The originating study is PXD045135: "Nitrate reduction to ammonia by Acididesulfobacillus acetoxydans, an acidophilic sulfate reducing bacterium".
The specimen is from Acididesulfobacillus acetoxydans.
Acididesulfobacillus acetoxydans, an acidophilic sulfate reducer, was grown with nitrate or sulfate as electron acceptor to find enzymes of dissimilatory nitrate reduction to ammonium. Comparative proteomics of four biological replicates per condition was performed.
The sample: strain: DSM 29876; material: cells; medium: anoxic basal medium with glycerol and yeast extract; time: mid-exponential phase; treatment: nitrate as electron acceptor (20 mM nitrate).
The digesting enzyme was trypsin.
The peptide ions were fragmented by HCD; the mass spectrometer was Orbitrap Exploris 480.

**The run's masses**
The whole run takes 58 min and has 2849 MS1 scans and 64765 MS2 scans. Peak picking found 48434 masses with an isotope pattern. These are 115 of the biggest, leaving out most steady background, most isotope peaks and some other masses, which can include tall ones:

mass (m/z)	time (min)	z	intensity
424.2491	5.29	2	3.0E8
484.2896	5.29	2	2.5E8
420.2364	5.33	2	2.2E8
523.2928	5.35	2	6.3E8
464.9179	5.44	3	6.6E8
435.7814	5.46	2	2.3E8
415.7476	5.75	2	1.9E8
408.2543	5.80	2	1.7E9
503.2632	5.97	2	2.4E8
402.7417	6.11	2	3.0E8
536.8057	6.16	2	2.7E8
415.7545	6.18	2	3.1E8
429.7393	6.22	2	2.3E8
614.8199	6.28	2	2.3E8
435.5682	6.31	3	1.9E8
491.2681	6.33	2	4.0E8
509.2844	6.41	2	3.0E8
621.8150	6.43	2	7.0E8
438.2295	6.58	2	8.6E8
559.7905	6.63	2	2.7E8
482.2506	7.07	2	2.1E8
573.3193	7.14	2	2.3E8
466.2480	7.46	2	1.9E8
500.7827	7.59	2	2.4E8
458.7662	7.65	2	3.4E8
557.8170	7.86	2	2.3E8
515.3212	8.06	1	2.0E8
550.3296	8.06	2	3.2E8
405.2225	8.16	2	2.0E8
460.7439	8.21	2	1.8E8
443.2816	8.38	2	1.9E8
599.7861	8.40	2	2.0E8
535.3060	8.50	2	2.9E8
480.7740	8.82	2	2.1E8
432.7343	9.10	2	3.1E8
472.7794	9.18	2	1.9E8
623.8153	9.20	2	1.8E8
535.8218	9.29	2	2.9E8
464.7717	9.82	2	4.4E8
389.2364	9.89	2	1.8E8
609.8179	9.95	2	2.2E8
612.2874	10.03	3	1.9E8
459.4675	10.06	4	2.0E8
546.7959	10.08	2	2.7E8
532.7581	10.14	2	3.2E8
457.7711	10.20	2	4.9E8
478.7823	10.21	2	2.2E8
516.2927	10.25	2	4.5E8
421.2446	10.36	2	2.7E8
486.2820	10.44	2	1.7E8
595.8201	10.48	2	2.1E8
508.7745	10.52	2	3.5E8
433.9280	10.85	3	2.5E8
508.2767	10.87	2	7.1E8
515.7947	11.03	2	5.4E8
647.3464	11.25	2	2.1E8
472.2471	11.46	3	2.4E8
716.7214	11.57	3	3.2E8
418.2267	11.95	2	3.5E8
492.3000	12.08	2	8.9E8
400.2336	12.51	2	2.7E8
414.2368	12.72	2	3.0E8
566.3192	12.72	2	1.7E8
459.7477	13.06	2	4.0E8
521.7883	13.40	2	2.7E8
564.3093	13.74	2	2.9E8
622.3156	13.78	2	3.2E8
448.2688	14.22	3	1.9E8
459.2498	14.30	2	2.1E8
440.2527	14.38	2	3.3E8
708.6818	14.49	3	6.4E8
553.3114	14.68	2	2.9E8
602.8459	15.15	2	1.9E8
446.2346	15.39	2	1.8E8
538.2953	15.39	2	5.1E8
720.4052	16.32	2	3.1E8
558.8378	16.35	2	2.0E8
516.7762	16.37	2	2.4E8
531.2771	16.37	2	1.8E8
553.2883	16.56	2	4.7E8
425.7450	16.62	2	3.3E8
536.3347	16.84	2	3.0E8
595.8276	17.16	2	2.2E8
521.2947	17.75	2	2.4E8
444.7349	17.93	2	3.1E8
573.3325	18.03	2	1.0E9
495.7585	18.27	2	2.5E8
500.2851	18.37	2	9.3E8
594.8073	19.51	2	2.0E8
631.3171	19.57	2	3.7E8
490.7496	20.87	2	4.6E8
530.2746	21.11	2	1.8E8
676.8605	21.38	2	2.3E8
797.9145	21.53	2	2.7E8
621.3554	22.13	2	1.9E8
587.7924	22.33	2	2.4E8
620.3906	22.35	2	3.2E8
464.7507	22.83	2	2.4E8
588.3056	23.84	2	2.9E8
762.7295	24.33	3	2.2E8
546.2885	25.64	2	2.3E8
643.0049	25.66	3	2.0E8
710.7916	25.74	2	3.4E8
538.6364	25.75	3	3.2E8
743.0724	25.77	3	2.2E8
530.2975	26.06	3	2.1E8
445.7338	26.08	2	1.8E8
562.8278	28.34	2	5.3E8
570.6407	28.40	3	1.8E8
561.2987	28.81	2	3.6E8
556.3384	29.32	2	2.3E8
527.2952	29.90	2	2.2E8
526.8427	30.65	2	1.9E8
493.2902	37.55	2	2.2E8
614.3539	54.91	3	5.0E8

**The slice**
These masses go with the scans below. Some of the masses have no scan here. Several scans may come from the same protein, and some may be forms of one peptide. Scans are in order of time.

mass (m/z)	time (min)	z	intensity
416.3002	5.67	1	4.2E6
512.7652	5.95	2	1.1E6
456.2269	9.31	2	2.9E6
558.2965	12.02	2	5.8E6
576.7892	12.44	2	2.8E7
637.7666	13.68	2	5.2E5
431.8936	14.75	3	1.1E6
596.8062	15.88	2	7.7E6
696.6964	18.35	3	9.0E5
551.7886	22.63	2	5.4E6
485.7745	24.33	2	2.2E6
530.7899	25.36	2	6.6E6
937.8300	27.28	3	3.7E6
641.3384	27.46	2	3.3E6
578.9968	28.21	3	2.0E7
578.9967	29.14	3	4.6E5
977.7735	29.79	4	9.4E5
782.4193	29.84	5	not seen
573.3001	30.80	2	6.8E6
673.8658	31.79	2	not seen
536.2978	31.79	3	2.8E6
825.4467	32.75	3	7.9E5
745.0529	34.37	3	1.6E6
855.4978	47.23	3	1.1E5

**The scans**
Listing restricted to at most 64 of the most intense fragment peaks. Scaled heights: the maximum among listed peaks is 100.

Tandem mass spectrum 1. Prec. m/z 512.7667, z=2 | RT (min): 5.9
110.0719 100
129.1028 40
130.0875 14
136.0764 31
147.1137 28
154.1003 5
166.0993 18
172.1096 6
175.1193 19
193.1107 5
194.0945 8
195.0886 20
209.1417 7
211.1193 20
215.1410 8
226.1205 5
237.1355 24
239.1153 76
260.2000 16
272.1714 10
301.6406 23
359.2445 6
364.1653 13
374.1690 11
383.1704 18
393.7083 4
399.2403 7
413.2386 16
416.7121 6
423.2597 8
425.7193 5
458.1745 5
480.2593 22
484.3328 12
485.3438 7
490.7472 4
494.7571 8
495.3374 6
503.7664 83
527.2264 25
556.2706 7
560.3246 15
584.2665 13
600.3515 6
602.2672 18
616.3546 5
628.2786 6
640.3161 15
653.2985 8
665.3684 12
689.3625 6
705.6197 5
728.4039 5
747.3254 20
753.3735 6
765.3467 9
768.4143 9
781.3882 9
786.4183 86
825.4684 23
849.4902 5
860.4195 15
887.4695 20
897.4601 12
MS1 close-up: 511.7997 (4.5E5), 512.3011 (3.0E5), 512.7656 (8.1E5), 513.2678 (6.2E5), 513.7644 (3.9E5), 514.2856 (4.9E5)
Top candidate: HTPEHYIK
Confidence: 99%
From: NAD dependent epimerase/dehydratase family (DEACI_2078, A0A8S0X7A8)
Peak annotations: 110.0719 = imm. H, 129.1028 = y1-H2O, 130.0875 = y1-NH3, 136.0764 = imm. Y, 147.1137 = y1, 211.1193 = a2, 239.1153 = b2, 260.2000 = y2, 301.6406 = b5²⁺, 364.1653 = internal-PEH, 374.1690 = b6-H2O²⁺, 383.1704 = b6²⁺, 393.7083 = y6²⁺, 423.2597 = y3, 503.7664 = p-H2O²⁺, 527.2264 = internal-PEHY, 560.3246 = y4, 584.2665 = b5-H2O, 602.2672 = b5, 640.3161 = internal-PEHYI, 689.3625 = y5, 747.3254 = b6-H2O, 765.3467 = b6, 768.4143 = y6-H2O, 786.4183 = y6, 860.4195 = b7-H2O, 887.4695 = y7

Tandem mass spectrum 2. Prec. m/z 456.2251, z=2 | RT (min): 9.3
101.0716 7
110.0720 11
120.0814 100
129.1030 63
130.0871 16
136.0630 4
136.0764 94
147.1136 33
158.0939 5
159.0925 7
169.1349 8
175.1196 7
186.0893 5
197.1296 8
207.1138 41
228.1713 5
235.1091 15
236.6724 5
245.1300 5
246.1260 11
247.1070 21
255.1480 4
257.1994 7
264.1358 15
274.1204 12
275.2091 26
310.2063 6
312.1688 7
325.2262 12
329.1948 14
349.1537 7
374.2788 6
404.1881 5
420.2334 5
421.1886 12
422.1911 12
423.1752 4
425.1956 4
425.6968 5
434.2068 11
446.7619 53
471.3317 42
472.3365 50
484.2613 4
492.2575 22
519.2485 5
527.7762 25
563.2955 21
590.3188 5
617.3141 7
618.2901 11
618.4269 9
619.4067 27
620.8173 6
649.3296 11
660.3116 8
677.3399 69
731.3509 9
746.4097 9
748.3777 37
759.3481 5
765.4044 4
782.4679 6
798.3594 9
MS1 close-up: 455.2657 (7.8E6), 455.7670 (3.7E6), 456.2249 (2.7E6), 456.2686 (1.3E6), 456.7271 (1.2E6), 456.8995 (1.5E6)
Top candidate: YANAYGPR
Confidence: 99%
From: NAD dependent epimerase/dehydratase family (DEACI_2078, A0A8S0X7A8)
Peak annotations: 136.0764 = imm. Y, 158.0939 = y1-NH3, 175.1196 = y1, 207.1138 = a2, 235.1091 = b2, 255.1480 = y2-NH3, 312.1688 = y3-NH3, 329.1948 = y3, 349.1537 = b3, 492.2575 = y4, 563.2955 = y5, 660.3116 = y6-NH3, 677.3399 = y6, 731.3509 = y7-NH3, 748.3777 = y7

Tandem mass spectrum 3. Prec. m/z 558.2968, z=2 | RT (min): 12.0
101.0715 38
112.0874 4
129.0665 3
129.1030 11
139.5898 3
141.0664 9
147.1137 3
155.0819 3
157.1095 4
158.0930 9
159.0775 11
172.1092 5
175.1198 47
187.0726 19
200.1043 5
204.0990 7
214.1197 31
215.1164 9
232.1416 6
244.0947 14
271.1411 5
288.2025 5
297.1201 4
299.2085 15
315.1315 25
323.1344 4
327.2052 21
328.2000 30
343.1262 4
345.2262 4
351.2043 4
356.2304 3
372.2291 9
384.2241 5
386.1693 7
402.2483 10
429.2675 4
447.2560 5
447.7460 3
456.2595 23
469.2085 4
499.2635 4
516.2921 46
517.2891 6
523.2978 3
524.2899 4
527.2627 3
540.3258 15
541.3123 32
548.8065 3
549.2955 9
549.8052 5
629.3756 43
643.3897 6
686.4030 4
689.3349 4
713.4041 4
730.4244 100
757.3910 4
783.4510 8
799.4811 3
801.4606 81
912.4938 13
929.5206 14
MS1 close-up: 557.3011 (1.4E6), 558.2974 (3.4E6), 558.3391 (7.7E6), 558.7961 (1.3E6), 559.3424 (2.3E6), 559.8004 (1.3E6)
Top candidate: ADQATLNNIR
Confidence: 99%
From: UPF0182 protein DEACI_2539 (DEACI_2539, A0A8S0W8K1)
Peak annotations: 101.0715 = imm. Q, 112.0874 = imm. R-NH3, 157.1095 = y1-H2O, 158.0930 = y1-NH3, 159.0775 = a2, 172.1092 = internal-QA-CO, 175.1198 = y1, 187.0726 = b2, 200.1043 = internal-QA, 244.0947 = internal-DQ, 288.2025 = y2, 297.1201 = b3-H2O, 315.1315 = b3, 386.1693 = b4, 402.2483 = y3, 456.2595 = y8-H2O²⁺, 469.2085 = b5-H2O, 499.2635 = y4-NH3, 516.2921 = y4, 549.2955 = p-H2O²⁺, 629.3756 = y5, 713.4041 = y6-NH3, 730.4244 = y6, 783.4510 = y7-H2O, 801.4606 = y7, 912.4938 = y8-NH3, 929.5206 = y8

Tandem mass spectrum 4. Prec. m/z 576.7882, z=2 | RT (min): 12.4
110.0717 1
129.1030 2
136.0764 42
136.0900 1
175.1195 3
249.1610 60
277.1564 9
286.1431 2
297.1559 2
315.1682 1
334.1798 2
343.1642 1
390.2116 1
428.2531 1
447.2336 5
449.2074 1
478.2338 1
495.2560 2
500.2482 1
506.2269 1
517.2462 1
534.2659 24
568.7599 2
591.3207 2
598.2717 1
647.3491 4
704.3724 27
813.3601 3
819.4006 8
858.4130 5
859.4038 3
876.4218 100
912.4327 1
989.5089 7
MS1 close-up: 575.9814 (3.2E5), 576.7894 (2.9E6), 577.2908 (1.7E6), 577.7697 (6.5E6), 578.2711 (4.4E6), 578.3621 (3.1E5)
Top candidate: YIGDGISGSQR
Confidence: 99%
From: Glutamate synthase, alpha subunit, C-terminal (DEACI_1344, A0A8S0WX29)
Peak annotations: 136.0764 = imm. Y, 175.1195 = y1, 249.1610 = a2, 277.1564 = b2, 286.1431 = internal-IGD, 315.1682 = internal-GISG, 334.1798 = b3, 343.1642 = internal-IGDG, 390.2116 = y3, 447.2336 = y4, 449.2074 = b4, 478.2338 = a5, 495.2560 = y10²⁺, 506.2269 = b5, 534.2659 = y5, 647.3491 = y6, 704.3724 = y7, 819.4006 = y8, 858.4130 = y9-H2O, 876.4218 = y9, 989.5089 = y10

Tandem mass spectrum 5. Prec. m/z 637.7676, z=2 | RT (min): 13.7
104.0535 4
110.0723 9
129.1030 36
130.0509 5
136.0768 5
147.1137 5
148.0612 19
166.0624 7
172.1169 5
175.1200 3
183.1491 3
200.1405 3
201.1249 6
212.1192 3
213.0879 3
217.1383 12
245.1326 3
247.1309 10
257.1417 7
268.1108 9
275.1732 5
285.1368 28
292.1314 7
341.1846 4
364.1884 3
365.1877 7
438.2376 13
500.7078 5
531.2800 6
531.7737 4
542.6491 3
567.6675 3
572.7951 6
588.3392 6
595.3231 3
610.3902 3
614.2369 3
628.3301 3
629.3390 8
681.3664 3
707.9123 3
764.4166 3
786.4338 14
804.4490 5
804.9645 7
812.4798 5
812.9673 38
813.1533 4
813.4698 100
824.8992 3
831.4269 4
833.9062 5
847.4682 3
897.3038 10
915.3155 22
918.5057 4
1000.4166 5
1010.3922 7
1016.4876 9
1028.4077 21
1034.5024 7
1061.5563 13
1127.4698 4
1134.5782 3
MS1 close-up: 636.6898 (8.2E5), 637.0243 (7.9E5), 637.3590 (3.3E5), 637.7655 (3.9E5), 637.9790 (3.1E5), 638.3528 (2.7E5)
Top candidate: EMSEHGEDIVE
Confidence: 90%
From: Small, acid-soluble spore proteins, alpha/beta type (DEACI_2341, A0A8S0WP44)
Peak annotations: 104.0535 = imm. M, 110.0723 = imm. H, 130.0509 = y1-H2O, 148.0612 = y1, 247.1309 = y2, 897.3038 = b8-H2O, 915.3155 = b8, 1010.3922 = b9-H2O, 1028.4077 = b9, 1127.4698 = b10

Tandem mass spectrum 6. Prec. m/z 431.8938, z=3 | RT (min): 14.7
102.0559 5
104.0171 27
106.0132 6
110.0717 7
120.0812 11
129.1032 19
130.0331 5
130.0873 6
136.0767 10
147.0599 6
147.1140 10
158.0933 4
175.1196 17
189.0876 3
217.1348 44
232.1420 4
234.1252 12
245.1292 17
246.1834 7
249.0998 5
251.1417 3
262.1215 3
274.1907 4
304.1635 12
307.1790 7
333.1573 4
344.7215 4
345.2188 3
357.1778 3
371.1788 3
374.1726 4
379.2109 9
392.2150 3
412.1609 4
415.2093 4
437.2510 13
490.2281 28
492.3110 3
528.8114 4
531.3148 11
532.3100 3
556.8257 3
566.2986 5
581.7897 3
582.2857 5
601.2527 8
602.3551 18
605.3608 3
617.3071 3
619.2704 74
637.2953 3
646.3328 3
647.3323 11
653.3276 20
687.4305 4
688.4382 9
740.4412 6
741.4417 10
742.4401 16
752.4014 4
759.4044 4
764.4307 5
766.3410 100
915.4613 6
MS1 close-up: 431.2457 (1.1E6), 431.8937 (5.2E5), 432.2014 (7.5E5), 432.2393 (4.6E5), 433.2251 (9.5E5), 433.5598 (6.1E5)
Top candidate: IQHYVSEYVR
Confidence: 99%
From: Glutamate synthase, alpha subunit, C-terminal (DEACI_1344, A0A8S0WX29)
Peak annotations: 102.0559 = imm. E, 110.0717 = imm. H, 136.0767 = imm. Y, 158.0933 = y1-NH3, 175.1196 = y1, 274.1907 = y2, 379.2109 = b3, 437.2510 = y3, 566.2986 = y4, 581.7897 = y9-H2O²⁺, 582.2857 = y9-NH3²⁺, 647.3323 = p²⁺, 653.3276 = y5, 752.4014 = y6, 915.4613 = y7

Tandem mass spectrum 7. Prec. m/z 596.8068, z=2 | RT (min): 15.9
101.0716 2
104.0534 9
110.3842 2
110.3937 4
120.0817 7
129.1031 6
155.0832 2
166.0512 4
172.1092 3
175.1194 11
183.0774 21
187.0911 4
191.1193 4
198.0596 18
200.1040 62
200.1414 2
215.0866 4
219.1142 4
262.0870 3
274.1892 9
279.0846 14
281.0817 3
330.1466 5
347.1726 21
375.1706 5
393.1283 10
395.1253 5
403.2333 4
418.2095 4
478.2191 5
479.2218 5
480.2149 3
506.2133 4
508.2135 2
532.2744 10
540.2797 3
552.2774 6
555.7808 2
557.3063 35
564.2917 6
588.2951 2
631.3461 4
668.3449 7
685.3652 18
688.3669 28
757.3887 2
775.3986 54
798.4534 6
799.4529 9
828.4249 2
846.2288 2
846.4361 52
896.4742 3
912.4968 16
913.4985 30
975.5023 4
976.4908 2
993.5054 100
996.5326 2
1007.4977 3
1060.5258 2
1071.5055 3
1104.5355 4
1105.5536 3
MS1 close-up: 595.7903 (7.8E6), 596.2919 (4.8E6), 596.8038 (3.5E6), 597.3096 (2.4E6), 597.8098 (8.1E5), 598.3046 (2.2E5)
Top candidate: AQFASGVEEVR
Confidence: 99%
From: Glutamate synthase, alpha subunit, C-terminal (DEACI_1344, A0A8S0WX29)
Peak annotations: 101.0716 = imm. Q, 120.0817 = imm. F, 172.1092 = a2, 175.1194 = y1, 183.0774 = b2-NH3, 191.1193 = internal-FA-CO, 200.1040 = b2, 219.1142 = internal-FA, 274.1892 = y2, 330.1466 = b3-NH3, 347.1726 = b3, 403.2333 = y3, 418.2095 = b4, 532.2744 = y4, 552.2774 = y10-H2O²⁺, 588.2951 = p-NH3²⁺, 631.3461 = y5, 688.3669 = y6, 757.3887 = y7-H2O, 775.3986 = y7, 828.4249 = y8-H2O, 846.4361 = y8, 975.5023 = y9-H2O, 993.5054 = y9, 1104.5355 = y10-NH3

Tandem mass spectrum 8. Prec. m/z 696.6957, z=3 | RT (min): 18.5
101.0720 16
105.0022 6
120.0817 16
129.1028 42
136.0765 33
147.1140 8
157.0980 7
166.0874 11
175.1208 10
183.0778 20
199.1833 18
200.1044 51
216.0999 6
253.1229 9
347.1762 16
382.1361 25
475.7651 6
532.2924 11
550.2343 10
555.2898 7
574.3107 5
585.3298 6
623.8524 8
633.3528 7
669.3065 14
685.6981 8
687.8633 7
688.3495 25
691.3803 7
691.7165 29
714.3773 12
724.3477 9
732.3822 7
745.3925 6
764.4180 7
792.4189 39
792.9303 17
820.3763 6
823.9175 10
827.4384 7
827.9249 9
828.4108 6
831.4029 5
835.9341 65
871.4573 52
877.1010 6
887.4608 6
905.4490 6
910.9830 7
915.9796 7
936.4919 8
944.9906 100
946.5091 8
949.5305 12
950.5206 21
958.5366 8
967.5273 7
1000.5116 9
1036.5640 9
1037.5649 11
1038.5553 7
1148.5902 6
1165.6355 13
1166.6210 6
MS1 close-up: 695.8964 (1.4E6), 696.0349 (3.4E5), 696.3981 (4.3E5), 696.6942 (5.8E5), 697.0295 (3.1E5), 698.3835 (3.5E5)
Against scan 7, the neutral mass is about 895.47 Da heavier. Shared peaks include scan 7's b2, b3 and y1.
Top candidate: AQFASGVEEVRVQNVNGQR
Confidence: 90%
From: Glutamate synthase, alpha subunit, C-terminal (DEACI_1344, A0A8S0WX29)
Peak annotations: 101.0720 = imm. Q, 120.0817 = imm. F, 129.1028 = internal-GV-CO, 157.0980 = internal-GV, 175.1208 = y1, 183.0778 = b2-NH3, 200.1044 = b2, 216.0999 = internal-ASG, 347.1762 = b3, 585.3298 = y10²⁺, 714.3773 = y12²⁺, 792.4189 = y14²⁺, 827.4384 = y15-NH3²⁺, 835.9341 = y15²⁺, 871.4573 = y16²⁺, 936.4919 = y17-NH3²⁺, 944.9906 = y17²⁺, 1000.5116 = y18-NH3²⁺

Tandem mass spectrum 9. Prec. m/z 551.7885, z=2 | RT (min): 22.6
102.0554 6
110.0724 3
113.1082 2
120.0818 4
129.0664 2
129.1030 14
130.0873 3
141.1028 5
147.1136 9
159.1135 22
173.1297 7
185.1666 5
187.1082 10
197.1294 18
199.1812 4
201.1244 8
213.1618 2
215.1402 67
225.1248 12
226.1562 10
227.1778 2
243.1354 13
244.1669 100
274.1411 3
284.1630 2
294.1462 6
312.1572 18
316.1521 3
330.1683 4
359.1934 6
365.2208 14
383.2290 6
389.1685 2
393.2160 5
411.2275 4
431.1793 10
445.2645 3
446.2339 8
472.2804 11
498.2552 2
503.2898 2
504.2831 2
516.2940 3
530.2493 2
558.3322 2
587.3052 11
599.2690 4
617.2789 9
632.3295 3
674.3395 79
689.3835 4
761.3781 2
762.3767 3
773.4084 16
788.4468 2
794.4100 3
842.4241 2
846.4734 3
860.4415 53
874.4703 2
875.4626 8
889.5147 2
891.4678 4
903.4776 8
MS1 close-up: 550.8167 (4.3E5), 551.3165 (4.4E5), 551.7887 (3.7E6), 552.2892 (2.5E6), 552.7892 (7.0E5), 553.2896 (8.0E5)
Top candidate: ELSVSDLDPK
Confidence: 99%
From: UPF0182 protein DEACI_2539 (DEACI_2539, A0A8S0W8K1)
Peak annotations: 102.0554 = a1, 129.1030 = y1-H2O, 130.0873 = y1-NH3, 147.1136 = y1, 159.1135 = internal-SV-CO, 173.1297 = internal-LS-CO, 187.1082 = internal-SV, 201.1244 = internal-LS, 215.1402 = a2, 225.1248 = b2-H2O, 226.1562 = y2-H2O, 243.1354 = b2, 244.1669 = y2, 274.1411 = internal-SVS, 312.1572 = b3-H2O, 316.1521 = internal-SDL, 330.1683 = b3, 359.1934 = y3, 389.1685 = internal-SVSD, 411.2275 = b4-H2O, 431.1793 = internal-SDLD, 472.2804 = y4, 498.2552 = b5-H2O, 587.3052 = y5, 674.3395 = y6, 773.4084 = y7, 842.4241 = y8-H2O, 860.4415 = y8

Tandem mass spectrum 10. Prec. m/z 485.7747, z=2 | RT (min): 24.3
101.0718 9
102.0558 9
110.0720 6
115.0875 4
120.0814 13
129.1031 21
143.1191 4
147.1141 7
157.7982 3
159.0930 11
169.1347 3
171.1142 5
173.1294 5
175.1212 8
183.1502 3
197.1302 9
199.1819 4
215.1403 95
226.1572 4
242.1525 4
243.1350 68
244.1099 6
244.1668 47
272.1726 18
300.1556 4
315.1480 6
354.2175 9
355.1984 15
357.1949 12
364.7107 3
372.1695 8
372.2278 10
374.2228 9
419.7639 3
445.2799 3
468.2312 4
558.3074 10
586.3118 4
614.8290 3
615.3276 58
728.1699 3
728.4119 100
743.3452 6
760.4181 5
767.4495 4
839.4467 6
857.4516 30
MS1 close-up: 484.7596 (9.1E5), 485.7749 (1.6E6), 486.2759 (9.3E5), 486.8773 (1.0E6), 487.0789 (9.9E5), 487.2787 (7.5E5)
Top candidate: LELGWQPK
Confidence: 99%
From: NAD dependent epimerase/dehydratase family (DEACI_2078, A0A8S0X7A8)
Peak annotations: 101.0718 = imm. Q, 102.0558 = imm. E, 129.1031 = y1-H2O, 143.1191 = internal-LG-CO, 147.1141 = y1, 159.0930 = imm. W, 171.1142 = internal-LG, 215.1403 = a2, 226.1572 = y2-H2O, 243.1350 = b2, 244.1099 = internal-GW, 244.1668 = y2, 300.1556 = internal-ELG, 315.1480 = internal-WQ, 354.2175 = y3-H2O, 355.1984 = y3-NH3, 357.1949 = internal-LGW, 364.7107 = y6²⁺, 372.1695 = internal-GWQ, 372.2278 = y3, 558.3074 = y4, 615.3276 = y5, 728.4119 = y6, 839.4467 = y7-H2O, 857.4516 = y7

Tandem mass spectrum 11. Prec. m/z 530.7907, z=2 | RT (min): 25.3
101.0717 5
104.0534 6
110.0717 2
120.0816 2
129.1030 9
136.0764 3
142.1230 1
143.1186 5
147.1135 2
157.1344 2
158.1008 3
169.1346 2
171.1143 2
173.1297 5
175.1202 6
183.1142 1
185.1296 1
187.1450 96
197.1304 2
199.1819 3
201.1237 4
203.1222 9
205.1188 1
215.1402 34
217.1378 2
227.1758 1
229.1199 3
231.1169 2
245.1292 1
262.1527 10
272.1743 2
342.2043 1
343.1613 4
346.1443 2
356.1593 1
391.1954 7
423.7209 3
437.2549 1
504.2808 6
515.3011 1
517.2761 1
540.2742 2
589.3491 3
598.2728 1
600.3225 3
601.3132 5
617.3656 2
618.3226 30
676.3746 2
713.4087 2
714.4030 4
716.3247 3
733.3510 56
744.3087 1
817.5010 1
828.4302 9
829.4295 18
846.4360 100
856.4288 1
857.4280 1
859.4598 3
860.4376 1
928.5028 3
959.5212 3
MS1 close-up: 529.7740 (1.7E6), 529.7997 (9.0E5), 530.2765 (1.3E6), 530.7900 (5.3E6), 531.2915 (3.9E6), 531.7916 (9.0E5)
Top candidate: TLLDNLESR
Confidence: 99%
From: UPF0182 protein DEACI_2539 (DEACI_2539, A0A8S0W8K1)
Peak annotations: 175.1202 = y1, 187.1450 = a2, 197.1304 = b2-H2O, 199.1819 = internal-LL-CO, 201.1237 = internal-LD-CO, 215.1402 = b2, 227.1758 = internal-LL, 229.1199 = internal-LD, 262.1527 = y2, 342.2043 = internal-LLD, 343.1613 = internal-LDN, 391.1954 = y3, 423.7209 = y7²⁺, 504.2808 = y4, 540.2742 = b5-NH3, 618.3226 = y5, 716.3247 = y6-NH3, 733.3510 = y6, 828.4302 = y7-H2O, 846.4360 = y7, 959.5212 = y8

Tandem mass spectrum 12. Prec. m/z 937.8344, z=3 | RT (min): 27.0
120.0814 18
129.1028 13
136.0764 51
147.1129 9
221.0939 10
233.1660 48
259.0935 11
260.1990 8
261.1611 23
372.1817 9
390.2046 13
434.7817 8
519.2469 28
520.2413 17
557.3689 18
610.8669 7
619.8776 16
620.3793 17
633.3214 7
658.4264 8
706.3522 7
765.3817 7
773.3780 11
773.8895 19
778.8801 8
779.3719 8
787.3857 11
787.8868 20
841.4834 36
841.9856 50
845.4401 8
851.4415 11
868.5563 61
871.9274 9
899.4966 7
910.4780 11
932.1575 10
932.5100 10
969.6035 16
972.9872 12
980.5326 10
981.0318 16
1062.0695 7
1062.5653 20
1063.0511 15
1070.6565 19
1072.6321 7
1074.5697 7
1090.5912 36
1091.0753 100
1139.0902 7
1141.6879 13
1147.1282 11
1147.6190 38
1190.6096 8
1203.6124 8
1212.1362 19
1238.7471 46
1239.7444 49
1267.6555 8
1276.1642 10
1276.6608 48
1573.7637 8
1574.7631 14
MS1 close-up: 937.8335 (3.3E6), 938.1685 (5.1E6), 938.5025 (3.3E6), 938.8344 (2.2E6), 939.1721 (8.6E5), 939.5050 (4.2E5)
Top candidate: YGYGLDKIKEENYPATTPITPTVLK
Confidence: 90%
From: UPF0182 protein DEACI_2539 (DEACI_2539, A0A8S0W8K1)
Peak annotations: 129.1028 = y1-H2O, 136.0764 = imm. Y, 147.1129 = y1, 221.0939 = b2, 260.1990 = y2, 434.7817 = y8²⁺, 557.3689 = y5, 610.8669 = y12-H2O²⁺, 619.8776 = y12²⁺, 620.3793 = y12²⁺ isotope, 658.4264 = y6, 778.8801 = b13-NH3²⁺, 779.3719 = b7-H2O, 787.3857 = b13²⁺, 787.8868 = b13²⁺ isotope, 868.5563 = y8, 910.4780 = b8, 932.1575 = p-NH3³⁺, 969.6035 = y9, 1070.6565 = y10, 1141.6879 = y11, 1238.7471 = y12, 1239.7444 = y12 isotope, 1267.6555 = b23-H2O²⁺, 1276.6608 = b23²⁺, 1573.7637 = b13, 1574.7631 = b13 isotope

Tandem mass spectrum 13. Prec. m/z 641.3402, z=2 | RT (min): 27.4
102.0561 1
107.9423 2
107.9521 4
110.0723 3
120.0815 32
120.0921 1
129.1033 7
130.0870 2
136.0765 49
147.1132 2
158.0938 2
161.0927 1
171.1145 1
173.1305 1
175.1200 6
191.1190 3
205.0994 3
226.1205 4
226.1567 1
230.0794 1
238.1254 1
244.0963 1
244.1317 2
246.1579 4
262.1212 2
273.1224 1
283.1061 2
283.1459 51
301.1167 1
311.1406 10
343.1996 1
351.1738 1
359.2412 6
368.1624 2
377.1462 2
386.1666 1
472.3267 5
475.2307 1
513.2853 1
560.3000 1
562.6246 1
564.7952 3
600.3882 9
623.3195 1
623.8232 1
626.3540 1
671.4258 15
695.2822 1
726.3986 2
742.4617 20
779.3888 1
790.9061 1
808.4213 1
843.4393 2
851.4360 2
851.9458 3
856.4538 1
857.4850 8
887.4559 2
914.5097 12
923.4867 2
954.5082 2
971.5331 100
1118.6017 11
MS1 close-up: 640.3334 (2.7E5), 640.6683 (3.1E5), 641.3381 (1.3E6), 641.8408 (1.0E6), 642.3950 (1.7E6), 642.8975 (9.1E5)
Top candidate: YFGGDAAQILAR
Confidence: 99%
From: Glutamate synthase, alpha subunit, C-terminal (DEACI_1344, A0A8S0WX29)
Peak annotations: 120.0815 = imm. F, 136.0765 = imm. Y, 158.0938 = y1-NH3, 175.1200 = y1, 205.0994 = internal-FG, 230.0794 = internal-GGD, 244.0963 = internal-GDA, 246.1579 = y2, 262.1212 = internal-FGG, 283.1459 = a2, 301.1167 = internal-GGDA, 311.1406 = b2, 359.2412 = y3, 368.1624 = b3, 377.1462 = internal-FGGD, 386.1666 = internal-DAAQ, 472.3267 = y4, 600.3882 = y5, 671.4258 = y6, 742.4617 = y7, 857.4850 = y8, 914.5097 = y9, 954.5082 = y10-NH3, 971.5331 = y10, 1118.6017 = y11

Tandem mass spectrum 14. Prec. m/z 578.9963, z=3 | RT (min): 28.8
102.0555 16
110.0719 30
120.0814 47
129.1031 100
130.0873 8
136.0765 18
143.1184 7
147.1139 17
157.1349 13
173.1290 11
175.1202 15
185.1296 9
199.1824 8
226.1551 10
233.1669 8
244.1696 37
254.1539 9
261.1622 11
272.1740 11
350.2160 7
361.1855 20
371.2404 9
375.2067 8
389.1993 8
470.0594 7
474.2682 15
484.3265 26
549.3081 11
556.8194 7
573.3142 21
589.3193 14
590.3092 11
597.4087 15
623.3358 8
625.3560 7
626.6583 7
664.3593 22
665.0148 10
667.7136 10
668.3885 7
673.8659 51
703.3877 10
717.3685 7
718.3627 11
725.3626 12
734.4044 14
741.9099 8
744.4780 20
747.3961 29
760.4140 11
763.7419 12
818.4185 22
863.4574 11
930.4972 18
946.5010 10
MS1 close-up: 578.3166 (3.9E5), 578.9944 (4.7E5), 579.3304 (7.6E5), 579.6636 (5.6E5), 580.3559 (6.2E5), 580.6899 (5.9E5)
Top candidate: KIFPGVFKDLSQMPK
Confidence: 99%
From: UPF0182 protein DEACI_2539 (DEACI_2539, A0A8S0W8K1)
Peak annotations: 120.0814 = imm. F, 129.1031 = y1-H2O, 130.0873 = y1-NH3, 147.1139 = y1, 226.1551 = y2-H2O, 244.1696 = y2, 254.1539 = internal-PGV, 272.1740 = b5²⁺, 371.2404 = b3-H2O, 375.2067 = y3, 573.3142 = p-NH3³⁺, 590.3092 = y5, 673.8659 = y12²⁺, 703.3877 = y6, 747.3961 = y13²⁺, 818.4185 = y7, 946.5010 = y8
Probable co-eluting peptide: AHLLNGQEQFLLVPR (3+, m/z 579.00): 175.1202 = y1, 484.3265 = y4, 597.4087 = y5, 734.4044 = b7, 744.4780 = y6

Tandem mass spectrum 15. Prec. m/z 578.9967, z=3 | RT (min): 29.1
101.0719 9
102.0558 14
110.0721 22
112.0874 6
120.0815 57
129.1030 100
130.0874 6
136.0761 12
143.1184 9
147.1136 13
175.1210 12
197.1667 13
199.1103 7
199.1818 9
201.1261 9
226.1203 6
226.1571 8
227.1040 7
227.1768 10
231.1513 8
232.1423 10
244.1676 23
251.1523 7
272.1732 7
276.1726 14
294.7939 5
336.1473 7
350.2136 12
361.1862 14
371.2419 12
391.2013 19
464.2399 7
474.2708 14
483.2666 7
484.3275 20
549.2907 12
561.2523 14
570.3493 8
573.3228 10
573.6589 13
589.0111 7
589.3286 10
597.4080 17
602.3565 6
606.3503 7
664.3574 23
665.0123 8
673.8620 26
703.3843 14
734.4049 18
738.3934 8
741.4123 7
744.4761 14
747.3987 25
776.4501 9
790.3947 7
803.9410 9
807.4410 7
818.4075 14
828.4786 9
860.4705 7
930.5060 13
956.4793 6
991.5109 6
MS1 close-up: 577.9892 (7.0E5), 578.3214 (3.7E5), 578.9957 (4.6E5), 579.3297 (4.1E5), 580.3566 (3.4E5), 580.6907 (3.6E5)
The same precursor as scan 14 and at about the same time. Shared peaks include that scan's b5²⁺, y1, y2, y6, y7, y12²⁺ and y13²⁺.
Top candidate: KIFPGVFKDLSQMPK
Confidence: 99%
From: UPF0182 protein DEACI_2539 (DEACI_2539, A0A8S0W8K1)
Peak annotations: 101.0719 = imm. Q, 120.0815 = imm. F, 129.1030 = y1-H2O, 130.0874 = y1-NH3, 147.1136 = y1, 226.1571 = y2-H2O, 244.1676 = y2, 272.1732 = b5²⁺, 371.2419 = b3-H2O, 391.2013 = internal-FKD, 573.3228 = p-NH3³⁺, 573.6589 = p-NH3³⁺ isotope, 673.8620 = y12²⁺, 703.3843 = y6, 738.3934 = y13-H2O²⁺, 747.3987 = y13²⁺, 803.9410 = y14²⁺, 818.4075 = y7

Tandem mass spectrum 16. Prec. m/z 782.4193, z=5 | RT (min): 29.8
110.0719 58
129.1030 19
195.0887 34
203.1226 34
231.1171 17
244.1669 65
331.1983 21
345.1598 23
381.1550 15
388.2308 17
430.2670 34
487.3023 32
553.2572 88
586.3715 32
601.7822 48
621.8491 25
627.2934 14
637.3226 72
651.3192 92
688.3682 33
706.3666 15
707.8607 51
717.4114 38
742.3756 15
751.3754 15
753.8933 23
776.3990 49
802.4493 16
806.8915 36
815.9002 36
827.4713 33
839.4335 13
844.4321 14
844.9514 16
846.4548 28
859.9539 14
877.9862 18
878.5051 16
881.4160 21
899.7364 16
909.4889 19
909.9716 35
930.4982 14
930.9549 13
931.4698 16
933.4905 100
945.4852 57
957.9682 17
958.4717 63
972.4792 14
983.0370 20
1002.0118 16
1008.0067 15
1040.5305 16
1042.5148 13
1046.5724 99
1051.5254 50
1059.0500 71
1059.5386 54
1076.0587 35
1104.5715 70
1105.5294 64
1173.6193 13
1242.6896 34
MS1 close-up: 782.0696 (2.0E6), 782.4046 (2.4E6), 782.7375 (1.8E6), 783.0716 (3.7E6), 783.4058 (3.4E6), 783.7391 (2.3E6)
Top candidate: YGYGLDKIKEENYPATTPITPTVLKADQATLNNIR
Confidence: 60%
From: UPF0182 protein DEACI_2539 (DEACI_2539, A0A8S0W8K1), if the peptide is right
Peak annotations: 827.4713 = y15²⁺, 877.9862 = y16²⁺, 972.4792 = b17²⁺
Probable co-eluting peptide: MVNIAMHGHNPVLSEMVVAAAR (3+, m/z 783.07): 231.1171 = b2, 345.1598 = b3, 388.2308 = y4, 487.3023 = y5, 586.3715 = y6, 717.4114 = y7, 846.4548 = y8, 1046.5724 = y10, 1242.6896 = y12

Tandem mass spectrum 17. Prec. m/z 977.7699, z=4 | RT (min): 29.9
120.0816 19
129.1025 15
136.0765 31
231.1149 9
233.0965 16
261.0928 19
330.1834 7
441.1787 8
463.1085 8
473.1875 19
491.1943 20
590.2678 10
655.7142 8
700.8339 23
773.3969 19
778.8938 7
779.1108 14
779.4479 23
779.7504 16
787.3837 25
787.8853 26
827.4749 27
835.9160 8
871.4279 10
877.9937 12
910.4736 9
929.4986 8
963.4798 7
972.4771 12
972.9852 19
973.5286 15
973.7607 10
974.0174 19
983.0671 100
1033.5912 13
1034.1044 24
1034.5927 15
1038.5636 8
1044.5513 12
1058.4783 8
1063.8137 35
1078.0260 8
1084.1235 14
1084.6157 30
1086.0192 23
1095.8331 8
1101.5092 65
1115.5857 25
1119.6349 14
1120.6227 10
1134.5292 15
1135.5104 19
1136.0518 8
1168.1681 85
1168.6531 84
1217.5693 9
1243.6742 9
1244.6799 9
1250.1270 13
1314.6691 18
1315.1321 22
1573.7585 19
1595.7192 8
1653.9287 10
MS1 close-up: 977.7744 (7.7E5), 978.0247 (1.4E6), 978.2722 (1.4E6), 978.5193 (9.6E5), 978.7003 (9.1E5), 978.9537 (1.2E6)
Against scan 12, the neutral mass is about 1096.57 Da heavier. The peaks in common include that scan's b8, b13 and b13²⁺. Moved by the same mass, divided by the ion's charge: that scan's y1 to 1243.6742 (y11 here), y5 to 1653.9287 (y15 here), y8²⁺ to 983.0671 (y18²⁺ here), y12²⁺ to 1168.1681 (y22²⁺ here).
Top candidate: YGYGLDKIKEENYPATTPITPTVLKADQATLNNIR
Confidence: 90%
From: UPF0182 protein DEACI_2539 (DEACI_2539, A0A8S0W8K1)
Peak annotations: 136.0765 = imm. Y, 441.1787 = b4, 655.7142 = y18³⁺, 779.1108 = y22³⁺, 779.4479 = y22³⁺ isotope, 787.3837 = b13²⁺, 787.8853 = b13²⁺ isotope, 827.4749 = y15²⁺, 835.9160 = b14²⁺, 871.4279 = b15²⁺, 877.9937 = y16²⁺, 910.4736 = b8, 963.4798 = b17-H2O²⁺, 972.4771 = b17²⁺, 972.9852 = b17²⁺ isotope, 973.5286 = p-NH3⁴⁺, 983.0671 = y18²⁺, 1033.5912 = y19²⁺, 1038.5636 = b9, 1044.5513 = y9, 1084.1235 = y20²⁺, 1084.6157 = y20²⁺ isotope, 1115.5857 = y10, 1119.6349 = y21²⁺, 1168.1681 = y22²⁺, 1243.6742 = y11, 1244.6799 = y11 isotope, 1573.7585 = b13, 1653.9287 = y15

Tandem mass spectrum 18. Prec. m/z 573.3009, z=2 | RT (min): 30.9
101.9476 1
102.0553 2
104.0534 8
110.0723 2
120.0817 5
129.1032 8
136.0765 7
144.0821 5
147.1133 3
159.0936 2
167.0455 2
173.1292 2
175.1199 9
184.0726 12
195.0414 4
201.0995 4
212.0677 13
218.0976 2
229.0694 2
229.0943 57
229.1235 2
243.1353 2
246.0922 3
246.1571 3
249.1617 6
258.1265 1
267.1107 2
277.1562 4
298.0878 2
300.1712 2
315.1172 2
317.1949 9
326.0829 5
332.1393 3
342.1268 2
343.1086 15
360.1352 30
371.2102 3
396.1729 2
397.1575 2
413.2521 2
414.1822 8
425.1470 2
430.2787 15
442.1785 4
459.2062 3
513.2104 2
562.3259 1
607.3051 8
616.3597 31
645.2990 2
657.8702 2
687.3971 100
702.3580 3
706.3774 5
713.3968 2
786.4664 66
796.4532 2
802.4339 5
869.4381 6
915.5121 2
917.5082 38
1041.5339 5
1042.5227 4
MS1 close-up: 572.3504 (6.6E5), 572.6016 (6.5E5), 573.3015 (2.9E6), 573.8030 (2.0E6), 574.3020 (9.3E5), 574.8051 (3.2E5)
Top candidate: NNMVAWLAAR
Confidence: 99%
From: UPF0182 protein DEACI_2539 (DEACI_2539, A0A8S0W8K1)
Peak annotations: 104.0534 = imm. M, 159.0936 = imm. W, 175.1199 = y1, 201.0995 = a2, 212.0677 = b2-NH3, 218.0976 = internal-NM-CO, 229.0943 = b2, 246.0922 = internal-NM, 246.1571 = y2, 258.1265 = internal-AW, 300.1712 = y3-NH3, 317.1949 = y3, 332.1393 = a3, 342.1268 = b3-H2O, 343.1086 = b3-NH3, 360.1352 = b3, 371.2102 = internal-AWL, 413.2521 = y4-NH3, 430.2787 = y4, 442.1785 = b4-NH3, 459.2062 = b4, 513.2104 = b5-NH3, 616.3597 = y5, 687.3971 = y6, 786.4664 = y7, 917.5082 = y8

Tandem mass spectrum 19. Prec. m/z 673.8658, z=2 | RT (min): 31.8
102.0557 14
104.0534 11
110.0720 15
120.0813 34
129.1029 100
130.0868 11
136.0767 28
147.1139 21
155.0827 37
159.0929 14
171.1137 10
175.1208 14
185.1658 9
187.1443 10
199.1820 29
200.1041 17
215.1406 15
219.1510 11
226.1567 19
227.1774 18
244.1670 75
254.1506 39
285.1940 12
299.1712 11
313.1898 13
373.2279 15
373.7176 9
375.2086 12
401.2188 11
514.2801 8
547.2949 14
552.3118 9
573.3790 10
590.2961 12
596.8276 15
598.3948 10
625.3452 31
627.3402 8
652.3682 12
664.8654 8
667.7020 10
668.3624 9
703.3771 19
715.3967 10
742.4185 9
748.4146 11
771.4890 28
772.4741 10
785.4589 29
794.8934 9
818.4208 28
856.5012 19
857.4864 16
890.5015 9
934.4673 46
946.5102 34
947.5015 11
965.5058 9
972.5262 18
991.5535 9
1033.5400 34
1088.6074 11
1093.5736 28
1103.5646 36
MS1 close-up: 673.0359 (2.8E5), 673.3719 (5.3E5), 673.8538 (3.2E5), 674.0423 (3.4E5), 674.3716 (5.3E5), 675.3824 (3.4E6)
Against scan 14, this peptide measures about 388.25 Da lighter. Recurring here: that scan's y1, y2, y3, y5, y6, y7 and y8.
Top candidate: PGVFKDLSQMPK
Confidence: 99%
From: UPF0182 protein DEACI_2539 (DEACI_2539, A0A8S0W8K1)
Peak annotations: 104.0534 = imm. M, 120.0813 = imm. F, 129.1029 = y1-H2O, 130.0868 = y1-NH3, 147.1139 = y1, 155.0827 = b2, 226.1567 = a3, 244.1670 = y2, 254.1506 = b3, 373.2279 = a4, 375.2086 = y3, 401.2188 = b4, 547.2949 = y9²⁺, 590.2961 = y5, 596.8276 = y10²⁺, 625.3452 = y11²⁺, 664.8654 = p-H2O²⁺, 703.3771 = y6, 818.4208 = y7, 946.5102 = y8, 972.5262 = b9, 1093.5736 = y9, 1103.5646 = b10

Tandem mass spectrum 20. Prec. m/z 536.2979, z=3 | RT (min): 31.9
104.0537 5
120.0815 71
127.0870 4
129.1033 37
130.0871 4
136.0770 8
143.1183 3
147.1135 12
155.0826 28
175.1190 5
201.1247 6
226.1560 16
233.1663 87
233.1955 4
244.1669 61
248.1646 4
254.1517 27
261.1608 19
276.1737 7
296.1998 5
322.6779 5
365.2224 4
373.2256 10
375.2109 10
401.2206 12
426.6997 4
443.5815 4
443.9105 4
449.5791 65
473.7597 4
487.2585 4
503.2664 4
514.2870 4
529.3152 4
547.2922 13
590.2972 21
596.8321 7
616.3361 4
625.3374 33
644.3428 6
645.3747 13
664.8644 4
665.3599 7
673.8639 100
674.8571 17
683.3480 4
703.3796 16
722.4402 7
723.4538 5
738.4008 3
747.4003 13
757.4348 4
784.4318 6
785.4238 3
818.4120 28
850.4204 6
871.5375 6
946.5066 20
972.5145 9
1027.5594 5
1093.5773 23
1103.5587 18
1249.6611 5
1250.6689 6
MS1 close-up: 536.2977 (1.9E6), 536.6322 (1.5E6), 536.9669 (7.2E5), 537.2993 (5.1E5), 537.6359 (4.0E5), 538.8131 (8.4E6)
Relative to scan 14, this peptide measures about 128.10 Da lighter. Recurring here: that scan's y2, y3, y5, y6, y7, y8, y12²⁺ and y13²⁺.
Top candidate: IFPGVFKDLSQMPK
Confidence: 99%
From: UPF0182 protein DEACI_2539 (DEACI_2539, A0A8S0W8K1)
Peak annotations: 104.0537 = imm. M, 120.0815 = imm. F, 127.0870 = internal-PG-CO, 129.1033 = y1-H2O, 130.0871 = y1-NH3, 147.1135 = y1, 155.0826 = internal-PG, 201.1247 = internal-LS, 226.1560 = y2-H2O, 233.1663 = a2, 244.1669 = y2, 254.1517 = internal-PGV, 261.1608 = b2, 276.1737 = internal-FK, 375.2109 = y3, 401.2206 = internal-FPGV, 449.5791 = y12³⁺, 473.7597 = y8²⁺, 503.2664 = y4, 529.3152 = internal-PGVFK, 547.2922 = y9²⁺, 590.2972 = y5, 596.8321 = y10²⁺, 616.3361 = y11-H2O²⁺, 625.3374 = y11²⁺, 644.3428 = internal-PGVFKD, 664.8644 = y12-H2O²⁺, 673.8639 = y12²⁺, 703.3796 = y6, 747.4003 = y13²⁺, 818.4120 = y7, 946.5066 = y8, 1093.5773 = y9, 1249.6611 = y11, 1250.6689 = y11 isotope

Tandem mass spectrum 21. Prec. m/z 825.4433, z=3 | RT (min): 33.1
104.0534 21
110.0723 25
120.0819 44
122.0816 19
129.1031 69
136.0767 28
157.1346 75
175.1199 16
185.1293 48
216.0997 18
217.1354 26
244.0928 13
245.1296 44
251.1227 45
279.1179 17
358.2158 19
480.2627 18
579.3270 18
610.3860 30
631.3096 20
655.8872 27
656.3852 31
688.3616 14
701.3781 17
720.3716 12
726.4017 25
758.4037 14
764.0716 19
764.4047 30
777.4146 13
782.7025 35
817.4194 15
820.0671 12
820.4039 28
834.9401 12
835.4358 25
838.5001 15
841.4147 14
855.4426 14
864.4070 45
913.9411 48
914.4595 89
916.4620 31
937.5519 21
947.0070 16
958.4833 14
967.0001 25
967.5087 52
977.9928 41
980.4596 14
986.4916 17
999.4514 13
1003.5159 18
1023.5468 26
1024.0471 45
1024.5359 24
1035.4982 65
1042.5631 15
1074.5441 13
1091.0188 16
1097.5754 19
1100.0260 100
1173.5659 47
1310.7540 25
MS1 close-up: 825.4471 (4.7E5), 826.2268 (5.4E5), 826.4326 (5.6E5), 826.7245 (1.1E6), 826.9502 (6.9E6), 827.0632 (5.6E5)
Top candidate: LAPFLTYDQDPYIVIDHGRLK
Confidence: 99%
From: UPF0182 protein DEACI_2539 (DEACI_2539, A0A8S0W8K1)
Peak annotations: 110.0723 = imm. H, 120.0819 = imm. F, 129.1031 = y1-H2O, 136.0767 = imm. Y, 157.1346 = a2, 185.1293 = b2, 358.2158 = internal-PFL, 610.3860 = y5, 655.8872 = y11²⁺, 656.3852 = y11²⁺ isotope, 764.0716 = y19³⁺, 764.4047 = y19³⁺ isotope, 777.4146 = y13²⁺, 834.9401 = y14²⁺, 838.5001 = y7, 916.4620 = y15²⁺, 937.5519 = y8, 958.4833 = y16-NH3²⁺, 967.0001 = y16²⁺, 967.5087 = y16²⁺ isotope, 1023.5468 = y17²⁺, 1024.0471 = y17²⁺ isotope, 1310.7540 = y11

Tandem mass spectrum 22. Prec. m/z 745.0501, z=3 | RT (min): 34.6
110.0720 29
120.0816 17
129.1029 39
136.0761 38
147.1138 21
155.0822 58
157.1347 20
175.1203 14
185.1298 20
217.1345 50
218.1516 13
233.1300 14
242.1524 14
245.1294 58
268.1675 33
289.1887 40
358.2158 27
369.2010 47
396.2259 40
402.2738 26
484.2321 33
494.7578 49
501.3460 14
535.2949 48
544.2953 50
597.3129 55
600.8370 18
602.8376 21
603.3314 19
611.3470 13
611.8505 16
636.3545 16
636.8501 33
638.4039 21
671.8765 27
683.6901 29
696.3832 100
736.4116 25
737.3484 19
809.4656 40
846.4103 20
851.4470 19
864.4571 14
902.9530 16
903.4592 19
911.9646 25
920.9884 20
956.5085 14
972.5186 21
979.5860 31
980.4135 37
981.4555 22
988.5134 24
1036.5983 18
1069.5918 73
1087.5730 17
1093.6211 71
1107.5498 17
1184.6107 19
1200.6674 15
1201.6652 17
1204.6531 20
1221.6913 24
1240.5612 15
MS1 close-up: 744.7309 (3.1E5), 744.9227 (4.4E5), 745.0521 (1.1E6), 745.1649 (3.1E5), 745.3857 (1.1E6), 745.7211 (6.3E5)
Compared with scan 21, this peptide measures about 241.18 Da lighter. Shared peaks include scan 21's b2. Moved by the same mass, divided by the ion's charge: that scan's y5 to 369.2010 (y3 here), y7 to 597.3129 (y5 here), y8 to 696.3832 (y6 here), y11 to 1069.5918 (y9 here), y11²⁺ to 535.2949 (y9²⁺ here).
Top candidate: LAPFLTYDQDPYIVIDHGR
Confidence: 99%
From: UPF0182 protein DEACI_2539 (DEACI_2539, A0A8S0W8K1)
Peak annotations: 110.0720 = imm. H, 120.0816 = imm. F, 136.0761 = imm. Y, 157.1347 = a2, 175.1203 = y1, 185.1298 = b2, 358.2158 = internal-PFL, 369.2010 = y3, 396.2259 = y7-H2O²⁺, 484.2321 = y4, 535.2949 = y9²⁺, 597.3129 = y5, 696.3832 = y6, 809.4656 = y7, 846.4103 = y14²⁺, 902.9530 = y15²⁺, 903.4592 = b8-H2O, 972.5186 = y8, 1069.5918 = y9, 1184.6107 = y10

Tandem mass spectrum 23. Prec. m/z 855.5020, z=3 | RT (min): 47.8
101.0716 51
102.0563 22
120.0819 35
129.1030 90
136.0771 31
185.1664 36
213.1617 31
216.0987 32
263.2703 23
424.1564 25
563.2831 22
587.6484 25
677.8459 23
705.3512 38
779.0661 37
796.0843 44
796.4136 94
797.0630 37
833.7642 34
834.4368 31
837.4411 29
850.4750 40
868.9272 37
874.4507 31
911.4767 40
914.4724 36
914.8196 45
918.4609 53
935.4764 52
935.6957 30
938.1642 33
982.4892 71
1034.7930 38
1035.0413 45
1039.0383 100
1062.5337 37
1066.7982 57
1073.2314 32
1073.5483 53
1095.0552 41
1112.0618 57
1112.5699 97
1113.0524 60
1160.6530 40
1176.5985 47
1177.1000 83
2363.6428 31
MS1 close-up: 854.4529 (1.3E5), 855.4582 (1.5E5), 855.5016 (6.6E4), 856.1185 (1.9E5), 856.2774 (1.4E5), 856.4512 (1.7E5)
Top candidate: unassigned

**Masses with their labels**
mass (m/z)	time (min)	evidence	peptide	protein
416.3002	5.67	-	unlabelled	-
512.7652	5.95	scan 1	HTPEHYIK	NAD dependent epimerase/dehydratase family (A0A8S0X7A8)
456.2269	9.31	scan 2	YANAYGPR	NAD dependent epimerase/dehydratase family (A0A8S0X7A8)
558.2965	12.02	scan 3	ADQATLNNIR	UPF0182 protein DEACI_2539 (A0A8S0W8K1)
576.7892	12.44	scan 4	YIGDGISGSQR	Glutamate synthase, alpha subunit, C-terminal (A0A8S0WX29)
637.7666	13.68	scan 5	EMSEHGEDIVE	Small, acid-soluble spore proteins, alpha/beta type (A0A8S0WP44)
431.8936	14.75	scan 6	IQHYVSEYVR	Glutamate synthase, alpha subunit, C-terminal (A0A8S0WX29)
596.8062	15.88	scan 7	AQFASGVEEVR	Glutamate synthase, alpha subunit, C-terminal (A0A8S0WX29)
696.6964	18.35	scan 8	AQFASGVEEVRVQNVNGQR	Glutamate synthase, alpha subunit, C-terminal (A0A8S0WX29)
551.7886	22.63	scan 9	ELSVSDLDPK	UPF0182 protein DEACI_2539 (A0A8S0W8K1)
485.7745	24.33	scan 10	LELGWQPK	NAD dependent epimerase/dehydratase family (A0A8S0X7A8)
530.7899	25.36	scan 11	TLLDNLESR	UPF0182 protein DEACI_2539 (A0A8S0W8K1)
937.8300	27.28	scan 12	YGYGLDKIKEENYPATTPITPTVLK	UPF0182 protein DEACI_2539 (A0A8S0W8K1)
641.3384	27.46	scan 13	YFGGDAAQILAR	Glutamate synthase, alpha subunit, C-terminal (A0A8S0WX29)
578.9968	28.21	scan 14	KIFPGVFKDLSQMPK	UPF0182 protein DEACI_2539 (A0A8S0W8K1)
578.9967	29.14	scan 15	KIFPGVFKDLSQMPK	UPF0182 protein DEACI_2539 (A0A8S0W8K1)
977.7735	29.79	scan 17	YGYGLDKIKEENYPATTPITPTVLKADQATLNNIR	UPF0182 protein DEACI_2539 (A0A8S0W8K1)
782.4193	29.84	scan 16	YGYGLDKIKEENYPATTPITPTVLKADQATLNNIR (uncertain)	UPF0182 protein DEACI_2539 (A0A8S0W8K1), if the peptide is right
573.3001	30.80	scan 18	NNMVAWLAAR	UPF0182 protein DEACI_2539 (A0A8S0W8K1)
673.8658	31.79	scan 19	PGVFKDLSQMPK	UPF0182 protein DEACI_2539 (A0A8S0W8K1)
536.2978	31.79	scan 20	IFPGVFKDLSQMPK	UPF0182 protein DEACI_2539 (A0A8S0W8K1)
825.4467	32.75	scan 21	LAPFLTYDQDPYIVIDHGRLK	UPF0182 protein DEACI_2539 (A0A8S0W8K1)
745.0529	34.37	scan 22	LAPFLTYDQDPYIVIDHGR	UPF0182 protein DEACI_2539 (A0A8S0W8K1)
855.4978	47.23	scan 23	unlabelled	-

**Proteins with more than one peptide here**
- Scans 1, 2 and 10: 3 peptides of NAD dependent epimerase/dehydratase family (DEACI_2078, A0A8S0X7A8). These scans cover residues 146-153, 168-175 and 281-288 of its 319 residues.
- Scans 3, 9, 11, 12, 14, 15, 17, 18, 19, 20, 21 and 22: 11 peptides of UPF0182 protein DEACI_2539 (DEACI_2539, A0A8S0W8K1). These scans cover residues 330-364, 410-419, 555-575, 633-647, 733-742 and 895-903 of its 953 residues. Scan 16 may belong here too.
- Scans 4, 6, 7, 8 and 13: 5 peptides of Glutamate synthase, alpha subunit, C-terminal (DEACI_1344, A0A8S0WX29). These scans cover residues 20-49 and 205-226 of its 246 residues.